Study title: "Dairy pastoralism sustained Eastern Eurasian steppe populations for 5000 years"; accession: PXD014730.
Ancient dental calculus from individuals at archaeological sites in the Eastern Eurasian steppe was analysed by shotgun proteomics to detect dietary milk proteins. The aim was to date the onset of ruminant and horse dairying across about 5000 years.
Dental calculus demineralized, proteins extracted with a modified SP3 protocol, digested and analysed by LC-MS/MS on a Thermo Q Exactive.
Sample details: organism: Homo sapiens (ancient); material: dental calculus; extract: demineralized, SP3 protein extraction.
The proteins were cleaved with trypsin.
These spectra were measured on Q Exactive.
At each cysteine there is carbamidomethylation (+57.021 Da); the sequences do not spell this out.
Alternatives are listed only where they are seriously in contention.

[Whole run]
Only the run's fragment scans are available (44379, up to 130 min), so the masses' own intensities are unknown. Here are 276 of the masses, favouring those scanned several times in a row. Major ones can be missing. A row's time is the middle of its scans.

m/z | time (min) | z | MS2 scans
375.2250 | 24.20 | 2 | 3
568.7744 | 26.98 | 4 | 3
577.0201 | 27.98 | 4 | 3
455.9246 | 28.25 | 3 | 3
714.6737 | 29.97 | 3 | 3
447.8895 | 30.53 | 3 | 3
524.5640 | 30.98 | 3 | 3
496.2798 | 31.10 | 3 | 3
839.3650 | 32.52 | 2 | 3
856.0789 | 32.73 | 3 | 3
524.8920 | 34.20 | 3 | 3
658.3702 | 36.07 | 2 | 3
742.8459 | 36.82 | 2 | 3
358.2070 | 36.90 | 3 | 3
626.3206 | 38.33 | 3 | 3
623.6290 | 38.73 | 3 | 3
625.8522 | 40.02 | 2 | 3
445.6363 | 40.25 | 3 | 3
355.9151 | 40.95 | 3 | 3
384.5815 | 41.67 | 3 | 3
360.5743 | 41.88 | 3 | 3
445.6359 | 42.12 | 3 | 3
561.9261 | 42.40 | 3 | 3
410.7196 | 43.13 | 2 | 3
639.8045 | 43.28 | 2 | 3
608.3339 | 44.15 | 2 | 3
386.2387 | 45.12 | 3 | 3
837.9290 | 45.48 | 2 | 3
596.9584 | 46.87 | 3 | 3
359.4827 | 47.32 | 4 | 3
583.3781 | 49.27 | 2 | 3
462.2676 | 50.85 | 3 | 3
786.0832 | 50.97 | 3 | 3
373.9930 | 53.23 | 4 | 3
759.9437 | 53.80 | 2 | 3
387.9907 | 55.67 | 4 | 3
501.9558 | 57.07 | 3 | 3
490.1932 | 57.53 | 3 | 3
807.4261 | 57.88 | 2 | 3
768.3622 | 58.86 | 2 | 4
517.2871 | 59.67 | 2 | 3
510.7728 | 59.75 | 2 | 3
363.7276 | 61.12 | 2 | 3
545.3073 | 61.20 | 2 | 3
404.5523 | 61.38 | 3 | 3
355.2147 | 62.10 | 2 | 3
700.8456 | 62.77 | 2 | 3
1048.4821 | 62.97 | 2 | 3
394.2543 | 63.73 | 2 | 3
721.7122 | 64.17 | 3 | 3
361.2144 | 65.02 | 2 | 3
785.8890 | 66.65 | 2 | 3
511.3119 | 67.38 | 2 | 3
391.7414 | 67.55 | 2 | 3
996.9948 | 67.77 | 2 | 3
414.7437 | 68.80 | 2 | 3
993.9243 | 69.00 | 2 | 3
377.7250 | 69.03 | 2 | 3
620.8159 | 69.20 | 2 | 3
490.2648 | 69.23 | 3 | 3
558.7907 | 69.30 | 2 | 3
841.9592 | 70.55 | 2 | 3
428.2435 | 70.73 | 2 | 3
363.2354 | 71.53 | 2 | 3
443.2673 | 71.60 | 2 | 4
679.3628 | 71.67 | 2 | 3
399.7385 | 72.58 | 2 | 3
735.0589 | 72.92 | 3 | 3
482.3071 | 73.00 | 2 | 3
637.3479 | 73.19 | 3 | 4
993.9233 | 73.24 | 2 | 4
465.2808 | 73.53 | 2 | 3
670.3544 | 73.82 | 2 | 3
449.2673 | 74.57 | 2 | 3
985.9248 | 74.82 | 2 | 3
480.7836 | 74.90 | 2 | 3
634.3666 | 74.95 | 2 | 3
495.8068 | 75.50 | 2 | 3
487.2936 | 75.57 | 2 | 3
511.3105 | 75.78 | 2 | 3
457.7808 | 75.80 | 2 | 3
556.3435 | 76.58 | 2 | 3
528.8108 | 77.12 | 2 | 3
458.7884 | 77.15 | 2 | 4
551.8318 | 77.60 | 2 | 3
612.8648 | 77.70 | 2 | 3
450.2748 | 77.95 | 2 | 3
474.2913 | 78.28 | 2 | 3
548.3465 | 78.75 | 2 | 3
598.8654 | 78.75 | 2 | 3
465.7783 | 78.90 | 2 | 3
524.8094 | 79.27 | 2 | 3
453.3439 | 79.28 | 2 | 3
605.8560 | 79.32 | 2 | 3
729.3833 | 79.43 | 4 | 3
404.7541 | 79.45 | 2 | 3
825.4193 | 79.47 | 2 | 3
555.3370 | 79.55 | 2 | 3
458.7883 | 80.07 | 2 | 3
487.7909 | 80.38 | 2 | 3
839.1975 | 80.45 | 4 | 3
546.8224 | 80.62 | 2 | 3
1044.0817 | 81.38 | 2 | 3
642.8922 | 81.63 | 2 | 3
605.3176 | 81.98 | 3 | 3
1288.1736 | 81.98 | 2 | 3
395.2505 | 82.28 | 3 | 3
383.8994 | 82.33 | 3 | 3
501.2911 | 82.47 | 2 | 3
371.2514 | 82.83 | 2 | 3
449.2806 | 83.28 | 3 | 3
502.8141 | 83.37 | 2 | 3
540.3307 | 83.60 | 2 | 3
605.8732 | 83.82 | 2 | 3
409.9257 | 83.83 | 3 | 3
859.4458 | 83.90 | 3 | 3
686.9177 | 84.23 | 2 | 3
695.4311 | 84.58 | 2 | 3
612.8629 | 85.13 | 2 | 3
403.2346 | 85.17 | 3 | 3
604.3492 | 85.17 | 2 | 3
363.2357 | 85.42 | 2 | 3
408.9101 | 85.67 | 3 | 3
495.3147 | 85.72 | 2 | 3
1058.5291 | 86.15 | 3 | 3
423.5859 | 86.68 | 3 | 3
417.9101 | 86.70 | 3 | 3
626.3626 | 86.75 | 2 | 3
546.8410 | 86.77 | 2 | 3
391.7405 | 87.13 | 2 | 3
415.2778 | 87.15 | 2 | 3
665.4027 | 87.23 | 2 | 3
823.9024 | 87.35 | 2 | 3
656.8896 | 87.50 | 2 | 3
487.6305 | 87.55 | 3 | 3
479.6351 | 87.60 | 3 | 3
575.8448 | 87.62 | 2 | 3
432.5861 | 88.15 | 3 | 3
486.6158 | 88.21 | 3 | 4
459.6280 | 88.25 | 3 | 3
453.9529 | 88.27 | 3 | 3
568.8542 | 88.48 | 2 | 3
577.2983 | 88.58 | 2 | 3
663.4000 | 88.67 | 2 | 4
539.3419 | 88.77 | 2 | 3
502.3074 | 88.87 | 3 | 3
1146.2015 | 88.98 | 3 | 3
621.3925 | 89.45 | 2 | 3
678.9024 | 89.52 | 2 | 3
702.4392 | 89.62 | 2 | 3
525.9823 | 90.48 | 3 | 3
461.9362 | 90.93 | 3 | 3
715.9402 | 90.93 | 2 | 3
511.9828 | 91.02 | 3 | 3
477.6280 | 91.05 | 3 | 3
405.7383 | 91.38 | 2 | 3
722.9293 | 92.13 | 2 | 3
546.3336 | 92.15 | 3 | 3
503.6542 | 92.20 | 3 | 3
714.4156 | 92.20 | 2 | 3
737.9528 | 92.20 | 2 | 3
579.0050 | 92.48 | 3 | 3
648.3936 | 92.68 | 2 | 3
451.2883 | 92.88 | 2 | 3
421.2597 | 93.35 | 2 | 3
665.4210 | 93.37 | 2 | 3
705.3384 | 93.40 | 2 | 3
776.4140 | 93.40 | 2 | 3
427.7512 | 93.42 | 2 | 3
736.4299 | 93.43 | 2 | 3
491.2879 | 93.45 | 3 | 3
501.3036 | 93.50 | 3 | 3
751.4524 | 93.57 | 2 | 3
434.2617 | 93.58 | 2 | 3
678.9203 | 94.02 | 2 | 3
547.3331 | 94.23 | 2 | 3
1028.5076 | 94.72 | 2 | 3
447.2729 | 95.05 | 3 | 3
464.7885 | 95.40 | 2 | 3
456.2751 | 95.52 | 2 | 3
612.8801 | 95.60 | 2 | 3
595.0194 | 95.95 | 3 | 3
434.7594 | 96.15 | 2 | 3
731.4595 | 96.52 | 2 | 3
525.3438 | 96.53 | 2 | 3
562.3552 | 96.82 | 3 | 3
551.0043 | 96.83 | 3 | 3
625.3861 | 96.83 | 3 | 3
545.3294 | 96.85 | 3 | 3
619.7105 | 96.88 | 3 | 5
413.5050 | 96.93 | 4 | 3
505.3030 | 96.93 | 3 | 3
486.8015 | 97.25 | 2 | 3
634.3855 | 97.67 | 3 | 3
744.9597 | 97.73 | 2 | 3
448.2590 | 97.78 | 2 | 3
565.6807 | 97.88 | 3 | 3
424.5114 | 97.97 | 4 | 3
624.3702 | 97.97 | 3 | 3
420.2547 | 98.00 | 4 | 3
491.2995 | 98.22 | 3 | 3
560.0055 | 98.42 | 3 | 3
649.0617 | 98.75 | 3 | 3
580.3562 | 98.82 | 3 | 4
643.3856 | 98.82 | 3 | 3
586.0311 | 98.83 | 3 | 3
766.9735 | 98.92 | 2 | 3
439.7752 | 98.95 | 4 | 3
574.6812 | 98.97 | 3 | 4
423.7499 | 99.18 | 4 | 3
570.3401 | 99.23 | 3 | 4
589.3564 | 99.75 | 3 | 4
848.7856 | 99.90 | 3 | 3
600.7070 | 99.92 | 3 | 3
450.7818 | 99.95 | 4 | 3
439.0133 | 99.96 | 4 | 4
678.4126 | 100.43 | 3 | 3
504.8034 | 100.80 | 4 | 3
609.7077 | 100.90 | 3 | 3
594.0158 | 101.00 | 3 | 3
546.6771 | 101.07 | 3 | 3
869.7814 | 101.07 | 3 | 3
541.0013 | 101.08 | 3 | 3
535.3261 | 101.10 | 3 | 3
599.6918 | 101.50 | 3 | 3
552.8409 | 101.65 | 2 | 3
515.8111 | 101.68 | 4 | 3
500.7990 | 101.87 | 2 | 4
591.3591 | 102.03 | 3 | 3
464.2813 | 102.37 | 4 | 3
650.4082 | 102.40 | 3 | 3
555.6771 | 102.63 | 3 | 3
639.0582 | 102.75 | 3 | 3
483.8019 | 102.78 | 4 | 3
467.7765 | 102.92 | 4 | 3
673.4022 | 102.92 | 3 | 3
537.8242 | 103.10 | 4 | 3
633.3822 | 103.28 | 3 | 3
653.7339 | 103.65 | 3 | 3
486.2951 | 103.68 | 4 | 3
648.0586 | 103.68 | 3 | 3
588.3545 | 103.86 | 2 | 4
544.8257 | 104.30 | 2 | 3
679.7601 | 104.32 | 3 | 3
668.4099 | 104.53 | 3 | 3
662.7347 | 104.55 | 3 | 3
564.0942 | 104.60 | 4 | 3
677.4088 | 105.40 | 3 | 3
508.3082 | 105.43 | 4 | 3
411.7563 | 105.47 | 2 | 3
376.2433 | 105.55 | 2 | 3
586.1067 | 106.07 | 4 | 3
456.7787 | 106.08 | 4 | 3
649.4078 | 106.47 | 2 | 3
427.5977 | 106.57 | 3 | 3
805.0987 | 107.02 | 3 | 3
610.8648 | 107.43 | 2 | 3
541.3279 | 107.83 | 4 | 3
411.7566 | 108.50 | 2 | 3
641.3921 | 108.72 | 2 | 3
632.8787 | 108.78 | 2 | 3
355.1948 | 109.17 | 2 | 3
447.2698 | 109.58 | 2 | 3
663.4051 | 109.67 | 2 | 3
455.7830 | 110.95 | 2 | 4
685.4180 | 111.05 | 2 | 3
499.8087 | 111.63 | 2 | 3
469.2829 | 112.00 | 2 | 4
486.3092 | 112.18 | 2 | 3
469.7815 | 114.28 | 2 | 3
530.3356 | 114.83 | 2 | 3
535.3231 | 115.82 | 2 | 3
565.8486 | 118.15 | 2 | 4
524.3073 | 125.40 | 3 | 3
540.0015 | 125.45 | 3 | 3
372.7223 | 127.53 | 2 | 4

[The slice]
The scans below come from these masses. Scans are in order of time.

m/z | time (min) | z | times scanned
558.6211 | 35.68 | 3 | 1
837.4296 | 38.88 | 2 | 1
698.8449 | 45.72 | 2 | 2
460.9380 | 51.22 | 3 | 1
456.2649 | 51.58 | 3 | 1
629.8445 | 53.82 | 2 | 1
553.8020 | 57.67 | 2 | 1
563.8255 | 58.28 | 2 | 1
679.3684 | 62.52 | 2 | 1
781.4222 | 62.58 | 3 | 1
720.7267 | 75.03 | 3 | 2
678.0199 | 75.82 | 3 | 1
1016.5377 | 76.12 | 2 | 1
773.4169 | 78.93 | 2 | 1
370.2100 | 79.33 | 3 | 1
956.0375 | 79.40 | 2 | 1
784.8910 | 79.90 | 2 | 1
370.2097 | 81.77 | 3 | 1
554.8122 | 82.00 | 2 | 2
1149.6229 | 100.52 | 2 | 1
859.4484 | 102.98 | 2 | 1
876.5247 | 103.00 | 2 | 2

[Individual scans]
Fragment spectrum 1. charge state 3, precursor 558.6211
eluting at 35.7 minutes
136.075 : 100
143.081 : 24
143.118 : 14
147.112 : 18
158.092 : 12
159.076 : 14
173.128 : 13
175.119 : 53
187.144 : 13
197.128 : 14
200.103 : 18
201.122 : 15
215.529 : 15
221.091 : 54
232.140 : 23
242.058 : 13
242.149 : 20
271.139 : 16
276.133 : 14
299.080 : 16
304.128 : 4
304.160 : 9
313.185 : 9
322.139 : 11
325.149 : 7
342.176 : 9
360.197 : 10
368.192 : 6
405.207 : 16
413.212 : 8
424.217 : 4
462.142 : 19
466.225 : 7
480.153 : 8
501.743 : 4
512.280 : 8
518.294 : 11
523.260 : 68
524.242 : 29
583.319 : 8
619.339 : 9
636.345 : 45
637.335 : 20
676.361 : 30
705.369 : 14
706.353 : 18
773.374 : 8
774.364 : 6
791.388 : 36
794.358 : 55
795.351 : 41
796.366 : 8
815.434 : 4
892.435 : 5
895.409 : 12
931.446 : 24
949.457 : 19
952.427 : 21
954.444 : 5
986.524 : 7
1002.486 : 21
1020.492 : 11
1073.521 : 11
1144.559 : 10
Suggested sequence: AAVAAQAAAGTDGTLTER
Assignment confidence: 99%
Fragment annotation:
- y1, 175.119
- b8-H2O, 636.345
- y7, 791.388
- y6, 676.361
- y9-H2O, 931.446
- b2, 143.081
- y10-H2O, 1002.486
- b3, 242.149
- b8-NH3, 637.335
- y9, 949.457
- internal-AAG, 200.103
- internal-AAQ, 271.139
- y3, 405.207
- y1-NH3, 158.092
- y11-H2O, 1073.521
- y10, 1020.492
- y4, 518.294
- y12-H2O, 1144.559
- b4, 313.185
- y2, 304.160
- y5, 619.339
- internal-AAQA, 342.176
- y7-H2O, 773.374
- b6, 512.280
- b7, 583.319
- y9-H2O 2+, 466.225
- y7-NH3, 774.364
- y8, 892.435
- y10-H2O 2+, 501.743

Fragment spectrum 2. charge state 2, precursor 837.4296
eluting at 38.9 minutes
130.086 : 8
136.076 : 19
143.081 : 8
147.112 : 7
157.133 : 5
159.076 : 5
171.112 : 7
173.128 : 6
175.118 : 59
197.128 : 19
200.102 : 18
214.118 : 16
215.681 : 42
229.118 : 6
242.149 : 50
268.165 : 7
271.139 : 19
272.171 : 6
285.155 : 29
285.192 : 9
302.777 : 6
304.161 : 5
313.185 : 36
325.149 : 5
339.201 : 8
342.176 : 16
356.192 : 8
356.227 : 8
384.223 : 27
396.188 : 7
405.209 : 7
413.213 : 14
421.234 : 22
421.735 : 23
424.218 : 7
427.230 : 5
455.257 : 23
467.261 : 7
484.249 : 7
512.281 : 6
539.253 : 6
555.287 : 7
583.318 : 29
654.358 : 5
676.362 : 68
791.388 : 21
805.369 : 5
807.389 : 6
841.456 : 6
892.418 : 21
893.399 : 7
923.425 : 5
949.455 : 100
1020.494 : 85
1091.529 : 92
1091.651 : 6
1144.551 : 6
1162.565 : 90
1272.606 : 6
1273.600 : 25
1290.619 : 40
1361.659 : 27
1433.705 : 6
The same neutral mass as scan 1, at another charge, but 3 min later. Shared peaks include scan 1's b7, y1, y2, y3, y6, y7, y9 and y10.
Suggested sequence: AAVAAQAAAGTDGTLTER
Assignment confidence: 99%
Fragment annotation:
- y9, 949.455
- y11, 1091.529
- y12, 1162.565
- y10, 1020.494
- y6, 676.362
- y1, 175.118
- b3, 242.149
- y13, 1290.619
- b4, 313.185
- b7, 583.318
- b5, 384.223
- y14, 1361.659
- y13-NH3, 1273.600
- y7, 791.388
- internal-AAQ, 271.139
- internal-AQ, 200.102
- internal-AAQA, 342.176
- internal-AAA, 214.118
- a4, 285.192
- a5, 356.227
- b2, 143.081
- internal-AV, 171.112
- y3, 405.209
- b6, 512.281
- y13-H2O, 1272.606
- y12-H2O, 1144.551
- b8, 654.358
- y2, 304.161
- internal-GT, 159.076

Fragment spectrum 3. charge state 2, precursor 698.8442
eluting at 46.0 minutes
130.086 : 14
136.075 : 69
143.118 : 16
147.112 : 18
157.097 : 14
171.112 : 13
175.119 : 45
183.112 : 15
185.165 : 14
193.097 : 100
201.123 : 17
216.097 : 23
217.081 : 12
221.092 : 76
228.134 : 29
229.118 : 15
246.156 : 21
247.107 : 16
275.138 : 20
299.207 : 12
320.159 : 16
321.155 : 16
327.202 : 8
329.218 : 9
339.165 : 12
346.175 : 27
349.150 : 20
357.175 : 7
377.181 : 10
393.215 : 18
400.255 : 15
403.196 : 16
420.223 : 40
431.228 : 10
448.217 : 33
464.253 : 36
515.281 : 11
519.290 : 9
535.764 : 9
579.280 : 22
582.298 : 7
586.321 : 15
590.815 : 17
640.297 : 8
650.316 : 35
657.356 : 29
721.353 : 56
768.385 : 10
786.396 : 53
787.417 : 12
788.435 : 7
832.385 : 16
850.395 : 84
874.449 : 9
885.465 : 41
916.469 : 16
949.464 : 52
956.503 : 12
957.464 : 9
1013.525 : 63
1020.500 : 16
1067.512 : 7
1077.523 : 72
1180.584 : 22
Suggested sequence: GYVGAVEAADAM[Oxidation]VK
Assignment confidence: 99%
Fragment annotation:
- a2, 193.097
- y8, 850.395
- b2, 221.092
- y11, 1077.523
- imm(Y), 136.075
- y11-CH4SO, 1013.525
- y7, 721.353
- y8-CH4SO, 786.396
- y9, 949.464
- y9-CH4SO, 885.465
- a5, 420.223
- y4, 464.253
- y6, 650.316
- b5, 448.217
- internal-VGA, 228.134
- y7-CH4SO, 657.356
- y5, 579.280
- y1, 147.112
- y3, 393.215
- internal-VE-CO, 201.123
- b3, 320.159
- y10, 1020.500
- internal-AV-CO, 143.118
- y8-H2O, 832.385
- internal-VE, 229.118
- y4-CH4SO, 400.255
- y6-CH4SO, 586.321
- y1-NH3, 130.086
- internal-VG, 157.097
- internal-AV, 171.112
- y10-CH4SO, 956.503
- y5-CH4SO, 515.281
- b4, 377.181
- y3-CH4SO, 329.218
- internal-VGAV, 327.202
- internal-GAVE, 357.175

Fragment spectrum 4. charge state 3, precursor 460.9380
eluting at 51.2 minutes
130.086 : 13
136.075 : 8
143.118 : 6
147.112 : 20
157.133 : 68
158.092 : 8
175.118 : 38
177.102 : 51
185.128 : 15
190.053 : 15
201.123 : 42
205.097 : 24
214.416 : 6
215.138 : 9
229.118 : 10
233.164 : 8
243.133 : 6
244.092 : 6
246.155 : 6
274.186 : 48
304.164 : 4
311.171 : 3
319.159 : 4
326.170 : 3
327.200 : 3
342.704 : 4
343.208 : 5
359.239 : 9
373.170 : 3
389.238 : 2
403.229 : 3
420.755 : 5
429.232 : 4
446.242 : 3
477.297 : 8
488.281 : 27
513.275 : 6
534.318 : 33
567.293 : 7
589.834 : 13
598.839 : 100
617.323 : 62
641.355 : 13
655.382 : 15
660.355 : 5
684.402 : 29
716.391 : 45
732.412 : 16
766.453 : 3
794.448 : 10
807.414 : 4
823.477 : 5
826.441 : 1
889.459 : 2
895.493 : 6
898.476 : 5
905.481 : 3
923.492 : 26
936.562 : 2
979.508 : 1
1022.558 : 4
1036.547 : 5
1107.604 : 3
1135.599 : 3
Suggested sequence: no peptide assigned

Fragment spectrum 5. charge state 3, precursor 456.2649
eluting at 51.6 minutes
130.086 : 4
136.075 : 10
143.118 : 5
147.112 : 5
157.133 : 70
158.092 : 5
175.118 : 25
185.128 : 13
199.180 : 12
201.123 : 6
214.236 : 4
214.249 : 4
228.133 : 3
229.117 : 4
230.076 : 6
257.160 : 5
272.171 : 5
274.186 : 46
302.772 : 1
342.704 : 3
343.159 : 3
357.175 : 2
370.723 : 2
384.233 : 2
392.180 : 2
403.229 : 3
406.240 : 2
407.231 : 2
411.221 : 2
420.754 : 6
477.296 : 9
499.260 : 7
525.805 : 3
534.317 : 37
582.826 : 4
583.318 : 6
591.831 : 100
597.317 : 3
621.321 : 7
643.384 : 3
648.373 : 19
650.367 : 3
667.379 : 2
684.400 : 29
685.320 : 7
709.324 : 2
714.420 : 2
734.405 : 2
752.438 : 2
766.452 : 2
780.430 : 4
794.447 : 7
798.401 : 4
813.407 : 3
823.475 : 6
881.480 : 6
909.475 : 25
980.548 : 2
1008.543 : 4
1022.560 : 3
Suggested sequence: ALDNIRPALEVR
Assignment confidence: 99%
Fragment annotation:
- y10 2+, 591.831
- a2, 157.133
- y2, 274.186
- y9 2+, 534.317
- y6, 684.400
- y1, 175.118
- y11 2+, 648.373
- b2, 185.128
- y8 2+, 477.296
- internal-DNIR, 499.260
- internal-DN, 230.076
- y10-NH3 2+, 583.318
- internal-LD-CO, 201.123
- y7 2+, 420.754
- y7-NH3, 823.475
- y1-NH3, 158.092
- y2-NH3, 257.160
- b7, 780.430
- internal-LD, 229.117
- y10-H2O 2+, 582.826
- y6 2+, 342.704
- y9-NH3 2+, 525.805
- internal-NI, 228.133
- y3, 403.229
- internal-LDN, 343.159
- y6-NH3, 667.379
- internal-PALE, 411.221
- a7, 752.438
- internal-NIR, 384.233

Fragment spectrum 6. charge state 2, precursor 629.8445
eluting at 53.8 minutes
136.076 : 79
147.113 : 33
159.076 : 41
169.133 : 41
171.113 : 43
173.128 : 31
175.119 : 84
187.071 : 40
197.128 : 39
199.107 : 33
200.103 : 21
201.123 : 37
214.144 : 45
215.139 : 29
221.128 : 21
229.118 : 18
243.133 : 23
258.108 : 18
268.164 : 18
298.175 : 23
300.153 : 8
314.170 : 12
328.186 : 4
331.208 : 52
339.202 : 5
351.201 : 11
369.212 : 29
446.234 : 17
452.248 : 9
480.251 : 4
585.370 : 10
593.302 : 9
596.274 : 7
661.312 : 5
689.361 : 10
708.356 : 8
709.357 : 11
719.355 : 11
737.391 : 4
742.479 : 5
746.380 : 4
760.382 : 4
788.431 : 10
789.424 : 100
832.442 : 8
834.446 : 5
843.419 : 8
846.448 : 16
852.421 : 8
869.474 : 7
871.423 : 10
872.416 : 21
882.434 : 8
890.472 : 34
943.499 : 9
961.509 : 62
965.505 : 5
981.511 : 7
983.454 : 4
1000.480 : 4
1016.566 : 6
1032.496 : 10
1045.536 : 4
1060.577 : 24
Suggested sequence: TPVATPVFDGVR
Assignment confidence: 99%
Fragment annotation:
- y7, 789.424
- y1, 175.119
- y9, 961.509
- y3, 331.208
- a2, 171.113
- internal-PV-CO, 169.133
- internal-PV, 197.128
- y8, 890.472
- b2, 199.107
- b4, 369.212
- y10, 1060.577
- b3, 298.175
- internal-PVA, 268.164
- y4, 446.234
- b4-H2O, 351.201
- y5, 593.302
- b5-H2O, 452.248
- y9-H2O, 943.499

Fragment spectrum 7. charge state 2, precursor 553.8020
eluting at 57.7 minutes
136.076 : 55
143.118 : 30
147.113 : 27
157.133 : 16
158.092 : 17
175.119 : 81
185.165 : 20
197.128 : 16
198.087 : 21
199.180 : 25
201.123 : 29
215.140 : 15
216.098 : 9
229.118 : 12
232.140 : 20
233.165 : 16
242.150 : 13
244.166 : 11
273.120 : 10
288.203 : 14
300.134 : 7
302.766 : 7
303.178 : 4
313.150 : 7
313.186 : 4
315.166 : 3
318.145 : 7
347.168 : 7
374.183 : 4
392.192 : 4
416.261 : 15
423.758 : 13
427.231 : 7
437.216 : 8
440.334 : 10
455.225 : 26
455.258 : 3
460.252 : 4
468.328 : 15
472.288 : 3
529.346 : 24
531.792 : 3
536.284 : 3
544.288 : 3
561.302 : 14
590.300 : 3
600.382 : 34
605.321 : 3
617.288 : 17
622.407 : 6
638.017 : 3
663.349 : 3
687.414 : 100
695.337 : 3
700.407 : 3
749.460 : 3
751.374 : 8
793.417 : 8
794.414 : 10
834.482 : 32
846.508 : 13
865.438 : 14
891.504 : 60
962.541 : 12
Suggested sequence: GSAGFSALQLR
Assignment confidence: 99%
Fragment annotation:
- y6, 687.414
- y1, 175.119
- y8, 891.504
- y5, 600.382
- y7, 834.482
- y4, 529.346
- b3-H2O, 198.087
- y1-NH3, 158.092
- y3, 416.261
- y2, 288.203
- internal-LQ, 242.150
- y9, 962.541
- b4, 273.120
- b3, 216.098
- internal-ALQ, 313.186

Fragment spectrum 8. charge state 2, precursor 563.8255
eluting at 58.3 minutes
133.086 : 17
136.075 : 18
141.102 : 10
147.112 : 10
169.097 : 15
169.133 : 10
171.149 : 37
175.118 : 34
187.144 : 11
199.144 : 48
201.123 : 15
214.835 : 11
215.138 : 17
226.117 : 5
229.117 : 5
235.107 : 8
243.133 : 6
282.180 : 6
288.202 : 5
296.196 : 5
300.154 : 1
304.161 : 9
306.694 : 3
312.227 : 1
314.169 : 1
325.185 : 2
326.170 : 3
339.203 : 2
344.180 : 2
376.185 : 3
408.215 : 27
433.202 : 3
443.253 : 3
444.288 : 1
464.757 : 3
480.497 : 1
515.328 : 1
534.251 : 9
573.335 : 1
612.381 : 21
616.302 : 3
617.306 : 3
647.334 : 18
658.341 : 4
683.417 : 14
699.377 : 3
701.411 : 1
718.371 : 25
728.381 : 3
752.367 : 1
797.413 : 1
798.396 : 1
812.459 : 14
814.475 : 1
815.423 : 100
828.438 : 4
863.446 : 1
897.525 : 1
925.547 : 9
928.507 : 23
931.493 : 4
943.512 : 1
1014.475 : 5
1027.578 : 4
Suggested sequence: VVLPALTEER
Assignment confidence: 99%
Fragment annotation:
- y7, 815.423
- b2, 199.144
- a2, 171.149
- y1, 175.118
- y7 2+, 408.215
- y6, 718.371
- y8, 928.507
- y5, 647.334
- internal-LT, 215.138
- internal-PA, 169.097
- internal-LT-CO, 187.144
- internal-PA-CO, 141.102
- y4, 534.251
- y2, 304.161
- internal-LPA, 282.180
- y9, 1027.578
- internal-LTE-H2O, 326.170
- y8 2+, 464.757
- y3, 433.202
- internal-LTE, 344.180
- y7-H2O, 797.413
- b3, 312.227
- y7-NH3, 798.396

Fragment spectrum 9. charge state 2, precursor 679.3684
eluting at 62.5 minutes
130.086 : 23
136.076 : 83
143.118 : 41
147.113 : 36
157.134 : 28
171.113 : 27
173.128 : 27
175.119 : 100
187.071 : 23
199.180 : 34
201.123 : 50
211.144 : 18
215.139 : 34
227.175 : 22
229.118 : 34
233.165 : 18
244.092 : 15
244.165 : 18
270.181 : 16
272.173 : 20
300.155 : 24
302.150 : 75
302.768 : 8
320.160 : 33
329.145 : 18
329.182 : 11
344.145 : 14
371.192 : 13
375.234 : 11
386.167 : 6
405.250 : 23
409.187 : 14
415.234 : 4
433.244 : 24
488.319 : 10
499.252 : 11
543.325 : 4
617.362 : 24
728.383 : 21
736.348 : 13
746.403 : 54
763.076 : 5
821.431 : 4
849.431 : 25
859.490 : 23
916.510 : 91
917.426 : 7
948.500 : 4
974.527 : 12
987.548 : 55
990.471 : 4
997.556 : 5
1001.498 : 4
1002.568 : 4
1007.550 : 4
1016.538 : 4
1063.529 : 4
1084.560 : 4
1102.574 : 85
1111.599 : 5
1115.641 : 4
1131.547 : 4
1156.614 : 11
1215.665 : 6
Suggested sequence: AAIDAGIEEITVR
Assignment confidence: 99%
Fragment annotation:
- y1, 175.119
- y8, 916.510
- y10, 1102.574
- y9, 987.548
- y6, 746.403
- y5, 617.362
- internal-AID, 300.155
- y7, 859.490
- internal-DAG, 244.092
- b4, 371.192
- b6, 499.252
- y3, 375.234
- y4, 488.319
- y11, 1215.665
- b11, 1084.560

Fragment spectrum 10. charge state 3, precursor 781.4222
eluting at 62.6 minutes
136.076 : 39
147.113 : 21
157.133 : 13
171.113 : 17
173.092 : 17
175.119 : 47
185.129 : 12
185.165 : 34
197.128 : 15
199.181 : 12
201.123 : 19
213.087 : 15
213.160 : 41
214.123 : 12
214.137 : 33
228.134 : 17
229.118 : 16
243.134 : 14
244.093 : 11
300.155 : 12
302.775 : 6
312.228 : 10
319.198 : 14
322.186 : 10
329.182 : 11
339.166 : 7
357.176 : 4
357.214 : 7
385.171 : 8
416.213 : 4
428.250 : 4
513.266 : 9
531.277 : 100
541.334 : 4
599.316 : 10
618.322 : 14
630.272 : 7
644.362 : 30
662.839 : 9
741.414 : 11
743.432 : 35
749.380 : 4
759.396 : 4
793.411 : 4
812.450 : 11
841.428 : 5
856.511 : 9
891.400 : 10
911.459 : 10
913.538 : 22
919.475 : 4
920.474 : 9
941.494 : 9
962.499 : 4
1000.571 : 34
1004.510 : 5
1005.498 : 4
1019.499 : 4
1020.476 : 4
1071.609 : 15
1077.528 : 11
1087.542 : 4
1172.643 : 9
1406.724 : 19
Suggested sequence: IVVQTAEAEQTTASGLVIPDTAK
Assignment confidence: 99%
Fragment annotation:
- y5, 531.277
- b2, 213.160
- y7, 743.432
- a2, 185.165
- y10, 1000.571
- y6, 644.362
- y9, 913.538
- y1, 147.113
- y2-NH3, 201.123
- internal-GL, 171.113
- internal-TA, 173.092
- internal-VQ, 228.134
- internal-PD, 213.087
- y11, 1071.609
- y3, 319.198
- b7, 741.414
- internal-VQT, 329.182
- b8, 812.450
- b3, 312.228
- y12, 1172.643
- y5-H2O, 513.266
- y8, 856.511
- b9, 941.494
- internal-PDTA, 385.171
- internal-SGLV, 357.214
- b5, 541.334
- y4-H2O, 416.213
- internal-VVQT, 428.250

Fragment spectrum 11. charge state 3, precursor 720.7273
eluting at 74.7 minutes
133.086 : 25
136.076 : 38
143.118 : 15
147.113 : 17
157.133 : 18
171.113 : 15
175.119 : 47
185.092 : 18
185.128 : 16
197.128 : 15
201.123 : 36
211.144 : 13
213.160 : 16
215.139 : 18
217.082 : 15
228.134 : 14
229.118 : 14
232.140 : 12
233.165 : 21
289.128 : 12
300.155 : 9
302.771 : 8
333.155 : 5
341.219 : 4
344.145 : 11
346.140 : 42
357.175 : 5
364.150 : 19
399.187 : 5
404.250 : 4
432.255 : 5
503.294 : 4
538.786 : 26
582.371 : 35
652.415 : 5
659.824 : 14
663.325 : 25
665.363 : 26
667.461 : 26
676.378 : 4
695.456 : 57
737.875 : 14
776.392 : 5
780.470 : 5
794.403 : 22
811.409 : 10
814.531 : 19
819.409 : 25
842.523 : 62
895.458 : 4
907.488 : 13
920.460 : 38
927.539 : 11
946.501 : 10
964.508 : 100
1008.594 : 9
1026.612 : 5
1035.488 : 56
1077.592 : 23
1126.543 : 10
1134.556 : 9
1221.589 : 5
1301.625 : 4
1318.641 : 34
Suggested sequence: RVVLNIFPSVDTGVCAASVR
Assignment confidence: 99%
Fragment annotation:
- b7, 842.523
- b6, 695.456
- y10, 1035.488
- y1, 175.119
- y9, 920.460
- b5, 582.371
- y13, 1318.641
- a6, 667.461
- y6, 663.325
- y8, 819.409
- a7, 814.531
- y13 2+, 659.824
- y11, 1134.556
- b9-H2O, 1008.594
- b9, 1026.612
- y12, 1221.589
- internal-PSVD, 399.187
- y4, 432.255
- y5, 503.294
- internal-LNI, 341.219
- y13-NH3, 1301.625

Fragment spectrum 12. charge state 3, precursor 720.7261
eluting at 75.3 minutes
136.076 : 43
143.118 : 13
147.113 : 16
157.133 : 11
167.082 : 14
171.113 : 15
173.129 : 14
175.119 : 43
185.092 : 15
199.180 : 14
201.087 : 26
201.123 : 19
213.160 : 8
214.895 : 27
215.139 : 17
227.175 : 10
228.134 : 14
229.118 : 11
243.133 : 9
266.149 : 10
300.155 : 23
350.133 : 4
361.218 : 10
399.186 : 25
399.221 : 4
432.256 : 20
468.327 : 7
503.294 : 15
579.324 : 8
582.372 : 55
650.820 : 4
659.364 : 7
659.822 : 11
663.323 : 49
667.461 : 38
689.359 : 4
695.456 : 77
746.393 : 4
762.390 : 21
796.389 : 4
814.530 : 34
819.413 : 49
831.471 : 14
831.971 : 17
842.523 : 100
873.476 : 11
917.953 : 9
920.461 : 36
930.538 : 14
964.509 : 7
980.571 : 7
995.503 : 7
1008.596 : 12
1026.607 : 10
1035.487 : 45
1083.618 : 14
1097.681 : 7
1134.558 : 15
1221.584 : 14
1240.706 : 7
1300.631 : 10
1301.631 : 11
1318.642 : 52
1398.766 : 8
Same precursor as scan 11. Shared peaks include scan 11's y6, y8, y9, y10, y11, y12, y13 and y13 2+.
Suggested sequence: RVVLNIFPSVDTGVCAASVR
Assignment confidence: 99%
Fragment annotation:
- b7, 842.523
- b6, 695.456
- b5, 582.372
- y13, 1318.642
- y8, 819.413
- y6, 663.323
- y10, 1035.487
- y1, 175.119
- a6, 667.461
- y9, 920.461
- a7, 814.530
- internal-PSVD, 399.186
- y7, 762.390
- y4, 432.256
- y11, 1134.558
- internal-PS, 185.092
- y5, 503.294
- internal-PS-H2O, 167.082
- internal-LN, 228.134
- y12, 1221.584
- b9-H2O, 1008.596
- y13-H2O isotope, 1301.631
- y13 2+, 659.822
- y13-H2O, 1300.631
- b9, 1026.607
- y3, 361.218
- internal-VL, 213.160
- b13, 1398.766
- b11, 1240.706
- b4, 468.327
- y13-H2O 2+, 650.820

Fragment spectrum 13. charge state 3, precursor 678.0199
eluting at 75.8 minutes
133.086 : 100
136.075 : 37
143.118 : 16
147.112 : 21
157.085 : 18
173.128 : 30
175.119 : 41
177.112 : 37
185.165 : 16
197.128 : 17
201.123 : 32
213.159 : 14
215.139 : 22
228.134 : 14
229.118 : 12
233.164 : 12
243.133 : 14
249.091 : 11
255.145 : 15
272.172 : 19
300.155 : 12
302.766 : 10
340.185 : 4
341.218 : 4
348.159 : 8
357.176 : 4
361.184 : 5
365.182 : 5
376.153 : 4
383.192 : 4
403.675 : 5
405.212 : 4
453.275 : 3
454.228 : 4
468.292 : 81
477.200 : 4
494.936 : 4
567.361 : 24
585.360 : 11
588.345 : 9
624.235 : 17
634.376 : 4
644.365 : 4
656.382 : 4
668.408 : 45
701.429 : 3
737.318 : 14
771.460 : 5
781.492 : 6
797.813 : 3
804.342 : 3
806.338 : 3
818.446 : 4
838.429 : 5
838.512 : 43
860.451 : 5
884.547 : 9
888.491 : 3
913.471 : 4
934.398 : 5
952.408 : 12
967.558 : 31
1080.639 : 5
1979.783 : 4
Suggested sequence: TM[Oxidation]VEM[Oxidation]LSQIEGLTVPVPR
Assignment confidence: 99%
Fragment annotation:
- y4, 468.292
- y6, 668.408
- y8, 838.512
- y1, 175.119
- internal-LS, 201.123
- y9, 967.558
- internal-LS-CO, 173.128
- y5, 567.361
- internal-LT, 215.139
- y2, 272.172
- internal-VP, 197.128
- b5, 624.235
- y2-NH3, 255.145
- internal-IE, 243.133
- b6, 737.318
- internal-VE, 229.118
- b8, 952.408
- internal-IEG, 300.155
- b2, 249.091
- b3, 348.159
- y7, 781.492
- b8-H2O, 934.398
- y10, 1080.639
- b4, 477.200
- internal-M[Oxidation]VE, 376.153
- b7-H2O, 806.338

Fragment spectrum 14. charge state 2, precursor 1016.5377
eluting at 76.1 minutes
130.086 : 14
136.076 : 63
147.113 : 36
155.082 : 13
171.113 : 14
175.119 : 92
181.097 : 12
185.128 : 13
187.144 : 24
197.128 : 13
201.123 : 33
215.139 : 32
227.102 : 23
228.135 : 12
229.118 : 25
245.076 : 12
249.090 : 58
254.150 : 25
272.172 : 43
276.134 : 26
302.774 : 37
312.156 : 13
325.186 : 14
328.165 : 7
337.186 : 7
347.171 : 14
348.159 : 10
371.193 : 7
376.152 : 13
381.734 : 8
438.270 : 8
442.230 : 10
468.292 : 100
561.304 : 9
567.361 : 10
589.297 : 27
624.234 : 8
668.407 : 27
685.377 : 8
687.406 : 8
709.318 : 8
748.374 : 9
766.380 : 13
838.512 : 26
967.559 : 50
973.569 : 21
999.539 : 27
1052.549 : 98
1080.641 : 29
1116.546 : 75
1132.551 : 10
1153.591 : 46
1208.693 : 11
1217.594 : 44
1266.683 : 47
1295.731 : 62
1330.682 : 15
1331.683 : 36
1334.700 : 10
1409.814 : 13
Same neutral mass as scan 13, in a different charge state and at about the same time. The peaks in common include scan 13's y1, y2, y4, y5, y6, y8, y9 and y10.
Suggested sequence: TM[Oxidation]VEM[Oxidation]LSQIEGLTVPVPR
Assignment confidence: 90%
Fragment annotation:
- y4, 468.292
- y1, 175.119
- y12, 1295.731
- b2, 249.090
- y9, 967.559
- y2, 272.172
- y10, 1080.641
- y6, 668.407
- y8, 838.512
- internal-M[Oxidation]VE, 376.152
- y11, 1208.693
- y5, 567.361
- b3, 348.159
- b5, 624.234
- internal-QIE, 371.193

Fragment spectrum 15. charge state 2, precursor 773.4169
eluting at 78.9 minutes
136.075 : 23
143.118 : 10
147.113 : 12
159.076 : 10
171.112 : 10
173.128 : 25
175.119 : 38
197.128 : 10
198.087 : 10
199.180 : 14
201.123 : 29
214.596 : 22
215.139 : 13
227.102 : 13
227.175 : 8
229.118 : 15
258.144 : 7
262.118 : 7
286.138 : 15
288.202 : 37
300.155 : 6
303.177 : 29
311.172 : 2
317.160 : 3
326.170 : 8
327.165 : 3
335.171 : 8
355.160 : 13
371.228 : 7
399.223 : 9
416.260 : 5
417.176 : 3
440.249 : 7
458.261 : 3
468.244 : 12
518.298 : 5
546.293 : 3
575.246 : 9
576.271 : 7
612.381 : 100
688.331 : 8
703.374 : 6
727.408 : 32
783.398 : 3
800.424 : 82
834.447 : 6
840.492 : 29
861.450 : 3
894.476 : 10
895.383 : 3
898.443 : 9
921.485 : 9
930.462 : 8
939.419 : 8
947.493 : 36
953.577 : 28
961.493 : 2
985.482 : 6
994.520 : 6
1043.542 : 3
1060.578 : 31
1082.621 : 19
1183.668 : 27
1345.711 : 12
Suggested sequence: GTGFTELIDPVIQR
Assignment confidence: 99%
Fragment annotation:
- y5, 612.381
- y1, 175.119
- y6, 727.408
- y7, 840.492
- y2, 303.177
- y8, 953.577
- y10, 1183.668
- y9, 1082.621
- b2, 159.076
- b3-H2O, 198.087
- b6-H2O, 575.246
- b7-H2O, 688.331
- internal-IDP, 326.170
- y3, 416.260

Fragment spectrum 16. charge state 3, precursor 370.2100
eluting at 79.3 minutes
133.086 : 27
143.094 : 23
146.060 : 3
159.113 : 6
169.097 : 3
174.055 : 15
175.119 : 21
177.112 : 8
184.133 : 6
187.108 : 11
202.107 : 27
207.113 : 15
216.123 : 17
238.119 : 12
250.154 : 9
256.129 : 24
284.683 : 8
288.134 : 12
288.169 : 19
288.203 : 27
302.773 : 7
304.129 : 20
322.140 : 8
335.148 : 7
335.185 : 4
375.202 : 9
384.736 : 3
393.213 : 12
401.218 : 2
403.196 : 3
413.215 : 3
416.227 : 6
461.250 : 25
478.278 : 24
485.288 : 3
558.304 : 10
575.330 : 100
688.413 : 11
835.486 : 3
Suggested sequence: VSSFLPW[Trp->Kynurenin]IR
Assignment confidence: 90%
Fragment annotation:
- y4, 575.330
- y2, 288.203
- y3-NH3, 461.250
- y3, 478.278
- b3-H2O, 256.129
- y1, 175.119
- internal-SSF-H2O, 304.129
- y4 2+, 288.169
- internal-PW[Trp->Kynurenin], 288.134
- y5, 688.413
- b2, 187.108
- y4-NH3, 558.304
- internal-SSF, 322.140
- a2, 159.113
- b2-H2O, 169.097
- b4-H2O, 403.196
- y6, 835.486
- internal-LPW[Trp->Kynurenin], 401.218

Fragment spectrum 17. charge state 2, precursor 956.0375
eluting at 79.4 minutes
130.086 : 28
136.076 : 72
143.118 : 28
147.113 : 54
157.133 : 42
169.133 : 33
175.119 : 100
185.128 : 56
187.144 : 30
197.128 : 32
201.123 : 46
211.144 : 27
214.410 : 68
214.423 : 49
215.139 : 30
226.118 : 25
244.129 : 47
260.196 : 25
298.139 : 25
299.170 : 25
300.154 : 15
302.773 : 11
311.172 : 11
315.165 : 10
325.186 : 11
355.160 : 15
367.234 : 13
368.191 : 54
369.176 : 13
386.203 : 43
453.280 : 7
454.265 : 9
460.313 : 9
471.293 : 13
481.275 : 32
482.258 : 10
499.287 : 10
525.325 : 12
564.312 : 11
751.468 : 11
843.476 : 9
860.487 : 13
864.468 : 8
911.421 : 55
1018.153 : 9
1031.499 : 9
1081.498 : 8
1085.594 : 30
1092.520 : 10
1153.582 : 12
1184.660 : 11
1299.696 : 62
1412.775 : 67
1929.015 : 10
Suggested sequence: unidentified

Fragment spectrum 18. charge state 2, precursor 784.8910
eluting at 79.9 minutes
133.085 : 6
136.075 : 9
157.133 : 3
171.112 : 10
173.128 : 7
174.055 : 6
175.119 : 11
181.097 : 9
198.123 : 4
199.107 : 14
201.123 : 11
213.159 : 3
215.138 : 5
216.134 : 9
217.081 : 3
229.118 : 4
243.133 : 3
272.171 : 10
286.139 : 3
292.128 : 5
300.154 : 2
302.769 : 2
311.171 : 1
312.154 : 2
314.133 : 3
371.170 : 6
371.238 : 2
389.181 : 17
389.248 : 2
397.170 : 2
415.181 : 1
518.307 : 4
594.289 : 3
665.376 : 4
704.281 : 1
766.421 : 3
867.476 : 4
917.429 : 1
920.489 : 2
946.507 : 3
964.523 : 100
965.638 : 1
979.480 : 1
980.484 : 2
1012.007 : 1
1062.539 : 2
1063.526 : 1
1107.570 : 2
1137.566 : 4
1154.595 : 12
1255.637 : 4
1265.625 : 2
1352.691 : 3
Suggested sequence: TDPTW[Trp->Kynurenin]PTTFFVPR
Assignment confidence: 90%
Fragment annotation:
- y8, 964.523
- internal-PTW[Trp->Kynurenin], 389.181
- internal-PT, 199.107
- y9, 1154.595
- y1, 175.119
- internal-PT-CO, 171.112
- y2, 272.171
- internal-PT-H2O, 181.097
- internal-PTW[Trp->Kynurenin]-H2O, 371.170
- internal-TW[Trp->Kynurenin], 292.128
- y9-NH3, 1137.566
- y10, 1255.637
- y4, 518.307
- y7, 867.476
- y5, 665.376
- y8-H2O, 946.507
- a3, 286.139
- y11, 1352.691
- y6, 766.421
- b3, 314.133
- b2, 217.081
- internal-PTTFF, 594.289
- y3, 371.238
- b4-H2O, 397.170
- internal-PTT, 300.154
- b4, 415.181

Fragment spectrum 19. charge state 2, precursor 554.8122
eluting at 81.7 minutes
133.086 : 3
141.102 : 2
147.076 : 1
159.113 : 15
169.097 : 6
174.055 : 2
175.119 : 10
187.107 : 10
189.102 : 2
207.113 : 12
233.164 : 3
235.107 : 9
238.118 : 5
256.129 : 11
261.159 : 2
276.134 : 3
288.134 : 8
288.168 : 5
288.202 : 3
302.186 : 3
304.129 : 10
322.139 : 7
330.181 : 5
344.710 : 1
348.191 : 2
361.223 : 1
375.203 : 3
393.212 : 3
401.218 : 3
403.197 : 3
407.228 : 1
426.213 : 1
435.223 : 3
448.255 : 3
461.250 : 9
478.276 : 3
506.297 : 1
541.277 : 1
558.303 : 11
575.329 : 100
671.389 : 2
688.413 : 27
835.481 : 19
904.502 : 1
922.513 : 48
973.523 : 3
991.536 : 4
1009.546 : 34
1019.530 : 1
The same neutral mass as scan 16, at another charge, but 2 min later. The peaks in common include scan 16's b2, y1, y2, y3, y4, y4 2+, y5 and y6.
Suggested sequence: VSSFLPW[Trp->Kynurenin]IR
Assignment confidence: 90%
Fragment annotation:
- y4, 575.329
- y7, 922.513
- y8, 1009.546
- y5, 688.413
- y6, 835.481
- a2, 159.113
- internal-SF-CO, 207.113
- y4-NH3, 558.303
- b3-H2O, 256.129
- internal-SSF-H2O, 304.129
- b2, 187.107
- y1, 175.119
- y3-NH3, 461.250
- internal-SF, 235.107
- internal-PW[Trp->Kynurenin], 288.134
- internal-SSF, 322.139
- b2-H2O, 169.097
- internal-SFL-H2O, 330.181
- y4 2+, 288.168
- y8-H2O, 991.536
- internal-LPW[Trp->Kynurenin], 401.218
- y3, 478.276
- b4-H2O, 403.197
- internal-SSFL, 435.223
- y2, 288.202
- internal-FL-CO, 233.164
- internal-FL, 261.159
- y5-NH3, 671.389
- internal-SFL, 348.191
- y5 2+, 344.710
- y7-H2O, 904.502

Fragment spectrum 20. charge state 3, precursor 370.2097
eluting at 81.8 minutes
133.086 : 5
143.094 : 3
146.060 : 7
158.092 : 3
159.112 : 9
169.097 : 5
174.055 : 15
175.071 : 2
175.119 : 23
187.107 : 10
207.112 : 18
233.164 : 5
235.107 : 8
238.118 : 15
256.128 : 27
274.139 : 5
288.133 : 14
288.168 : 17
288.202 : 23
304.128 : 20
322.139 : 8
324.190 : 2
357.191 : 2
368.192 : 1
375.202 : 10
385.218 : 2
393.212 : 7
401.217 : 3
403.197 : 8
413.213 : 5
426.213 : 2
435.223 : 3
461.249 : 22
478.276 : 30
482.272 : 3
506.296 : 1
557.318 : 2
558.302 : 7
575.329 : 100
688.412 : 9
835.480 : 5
Same precursor as scan 16, but 2 min later. Shared peaks include that scan's b2, y1, y2, y3, y4, y4 2+, y5 and y6.
Suggested sequence: VSSFLPW[Trp->Kynurenin]IR
Assignment confidence: 90%
Fragment annotation:
- y4, 575.329
- y3, 478.276
- b3-H2O, 256.128
- y2, 288.202
- y1, 175.119
- y3-NH3, 461.249
- internal-SSF-H2O, 304.128
- internal-SF-CO, 207.112
- y4 2+, 288.168
- internal-PW[Trp->Kynurenin], 288.133
- b2, 187.107
- a2, 159.112
- y5, 688.412
- internal-SF, 235.107
- internal-SSF, 322.139
- b4-H2O, 403.197
- y4-NH3, 558.302
- y6, 835.480
- b3, 274.139
- b2-H2O, 169.097
- y1-NH3, 158.092
- internal-SSFL, 435.223
- internal-LPW[Trp->Kynurenin], 401.217
- internal-SS, 175.071
- y4-H2O, 557.318

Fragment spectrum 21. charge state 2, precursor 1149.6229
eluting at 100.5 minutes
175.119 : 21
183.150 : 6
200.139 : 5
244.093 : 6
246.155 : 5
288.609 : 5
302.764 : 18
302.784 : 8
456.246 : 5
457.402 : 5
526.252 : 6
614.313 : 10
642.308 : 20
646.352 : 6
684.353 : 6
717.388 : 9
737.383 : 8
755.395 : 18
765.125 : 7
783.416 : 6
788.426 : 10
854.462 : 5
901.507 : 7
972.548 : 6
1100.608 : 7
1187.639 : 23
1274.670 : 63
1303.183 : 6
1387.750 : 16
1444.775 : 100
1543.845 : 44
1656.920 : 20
Suggested sequence: AAAEEGLLVGISSGAALAAASELAR
Assignment confidence: 99%
Fragment annotation:
- y16, 1444.775
- y14, 1274.670
- y17, 1543.845
- y13, 1187.639
- y1, 175.119
- b7, 642.308
- y18, 1656.920
- b8, 755.395
- y15, 1387.750
- a7, 614.313
- y8, 788.426
- y7, 717.388
- b8-H2O, 737.383
- y12, 1100.608
- y9, 901.507
- y6, 646.352
- y10, 972.548
- b9, 854.462
- y2, 246.155

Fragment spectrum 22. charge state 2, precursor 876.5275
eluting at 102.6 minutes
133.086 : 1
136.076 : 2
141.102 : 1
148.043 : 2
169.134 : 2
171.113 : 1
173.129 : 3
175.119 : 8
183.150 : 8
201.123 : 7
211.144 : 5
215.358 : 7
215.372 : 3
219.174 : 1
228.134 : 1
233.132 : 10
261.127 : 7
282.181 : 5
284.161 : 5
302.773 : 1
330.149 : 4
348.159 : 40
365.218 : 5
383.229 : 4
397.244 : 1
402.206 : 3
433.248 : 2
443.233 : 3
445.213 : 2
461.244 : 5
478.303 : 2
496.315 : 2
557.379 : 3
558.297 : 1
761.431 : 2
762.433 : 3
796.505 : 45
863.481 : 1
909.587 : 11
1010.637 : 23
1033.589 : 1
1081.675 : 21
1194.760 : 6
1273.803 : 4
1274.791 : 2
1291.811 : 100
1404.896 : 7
Suggested sequence: SLM[Oxidation]LPIATLPAAGLLVR
Assignment confidence: 99%
Fragment annotation:
- y13, 1291.811
- y8, 796.505
- b3, 348.159
- y10, 1010.637
- y11, 1081.675
- y9, 909.587
- internal-LM[Oxidation]-CO, 233.132
- internal-LP-CO, 183.150
- y1, 175.119
- y14, 1404.896
- b2, 201.123
- internal-LM[Oxidation], 261.127
- y12, 1194.760
- b4, 461.244
- internal-PIA, 282.181
- b3-CH4SO, 284.161
- internal-LP, 211.144
- b3-H2O, 330.149
- y13-H2O, 1273.803
- internal-PIAT, 383.229
- a2, 173.129
- b4-H2O, 443.233
- y5, 557.379
- y13-NH3, 1274.791
- a4, 433.248
- internal-PIATL, 496.315
- b4-CH4SO, 397.244
- b5, 558.297
- internal-GL, 171.113

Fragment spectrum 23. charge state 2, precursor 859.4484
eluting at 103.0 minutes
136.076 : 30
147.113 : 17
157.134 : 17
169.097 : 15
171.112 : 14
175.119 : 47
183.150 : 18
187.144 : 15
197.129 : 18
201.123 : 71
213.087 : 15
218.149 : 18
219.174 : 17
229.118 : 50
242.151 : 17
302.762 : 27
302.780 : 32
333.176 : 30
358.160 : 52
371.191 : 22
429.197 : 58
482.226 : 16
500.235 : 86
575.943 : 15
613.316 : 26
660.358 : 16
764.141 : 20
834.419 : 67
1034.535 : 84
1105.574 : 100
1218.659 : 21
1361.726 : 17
Suggested sequence: DLEAAIASISSDLVDAK
Assignment confidence: 99%
Fragment annotation:
- y11, 1105.574
- b5, 500.235
- y10, 1034.535
- a2, 201.123
- y8, 834.419
- b4, 429.197
- b3, 358.160
- b2, 229.118
- y3, 333.176
- b6, 613.316
- y12, 1218.659
- y2, 218.149
- y1, 147.113
- b5-H2O, 482.226
- y6, 660.358

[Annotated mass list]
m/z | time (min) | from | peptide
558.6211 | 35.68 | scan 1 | AAVAAQAAAGTDGTLTER
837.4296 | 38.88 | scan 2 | AAVAAQAAAGTDGTLTER
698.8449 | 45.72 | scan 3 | GYVGAVEAADAM[Oxidation]VK
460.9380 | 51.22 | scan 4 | unknown
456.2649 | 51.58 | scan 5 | ALDNIRPALEVR
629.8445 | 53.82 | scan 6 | TPVATPVFDGVR
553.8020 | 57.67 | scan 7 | GSAGFSALQLR
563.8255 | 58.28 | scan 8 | VVLPALTEER
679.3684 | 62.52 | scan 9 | AAIDAGIEEITVR
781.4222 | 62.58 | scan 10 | IVVQTAEAEQTTASGLVIPDTAK
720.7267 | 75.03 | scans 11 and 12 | RVVLNIFPSVDTGVCAASVR
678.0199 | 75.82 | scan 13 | TM[Oxidation]VEM[Oxidation]LSQIEGLTVPVPR
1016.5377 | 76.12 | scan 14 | TM[Oxidation]VEM[Oxidation]LSQIEGLTVPVPR
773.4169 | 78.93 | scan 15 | GTGFTELIDPVIQR
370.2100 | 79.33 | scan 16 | VSSFLPW[Trp->Kynurenin]IR
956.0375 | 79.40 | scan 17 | unknown
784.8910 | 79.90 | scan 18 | TDPTW[Trp->Kynurenin]PTTFFVPR
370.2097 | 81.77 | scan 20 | VSSFLPW[Trp->Kynurenin]IR
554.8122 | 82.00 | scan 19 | VSSFLPW[Trp->Kynurenin]IR
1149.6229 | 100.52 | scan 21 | AAAEEGLLVGISSGAALAAASELAR
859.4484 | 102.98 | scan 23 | DLEAAIASISSDLVDAK
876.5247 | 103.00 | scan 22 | SLM[Oxidation]LPIATLPAAGLLVR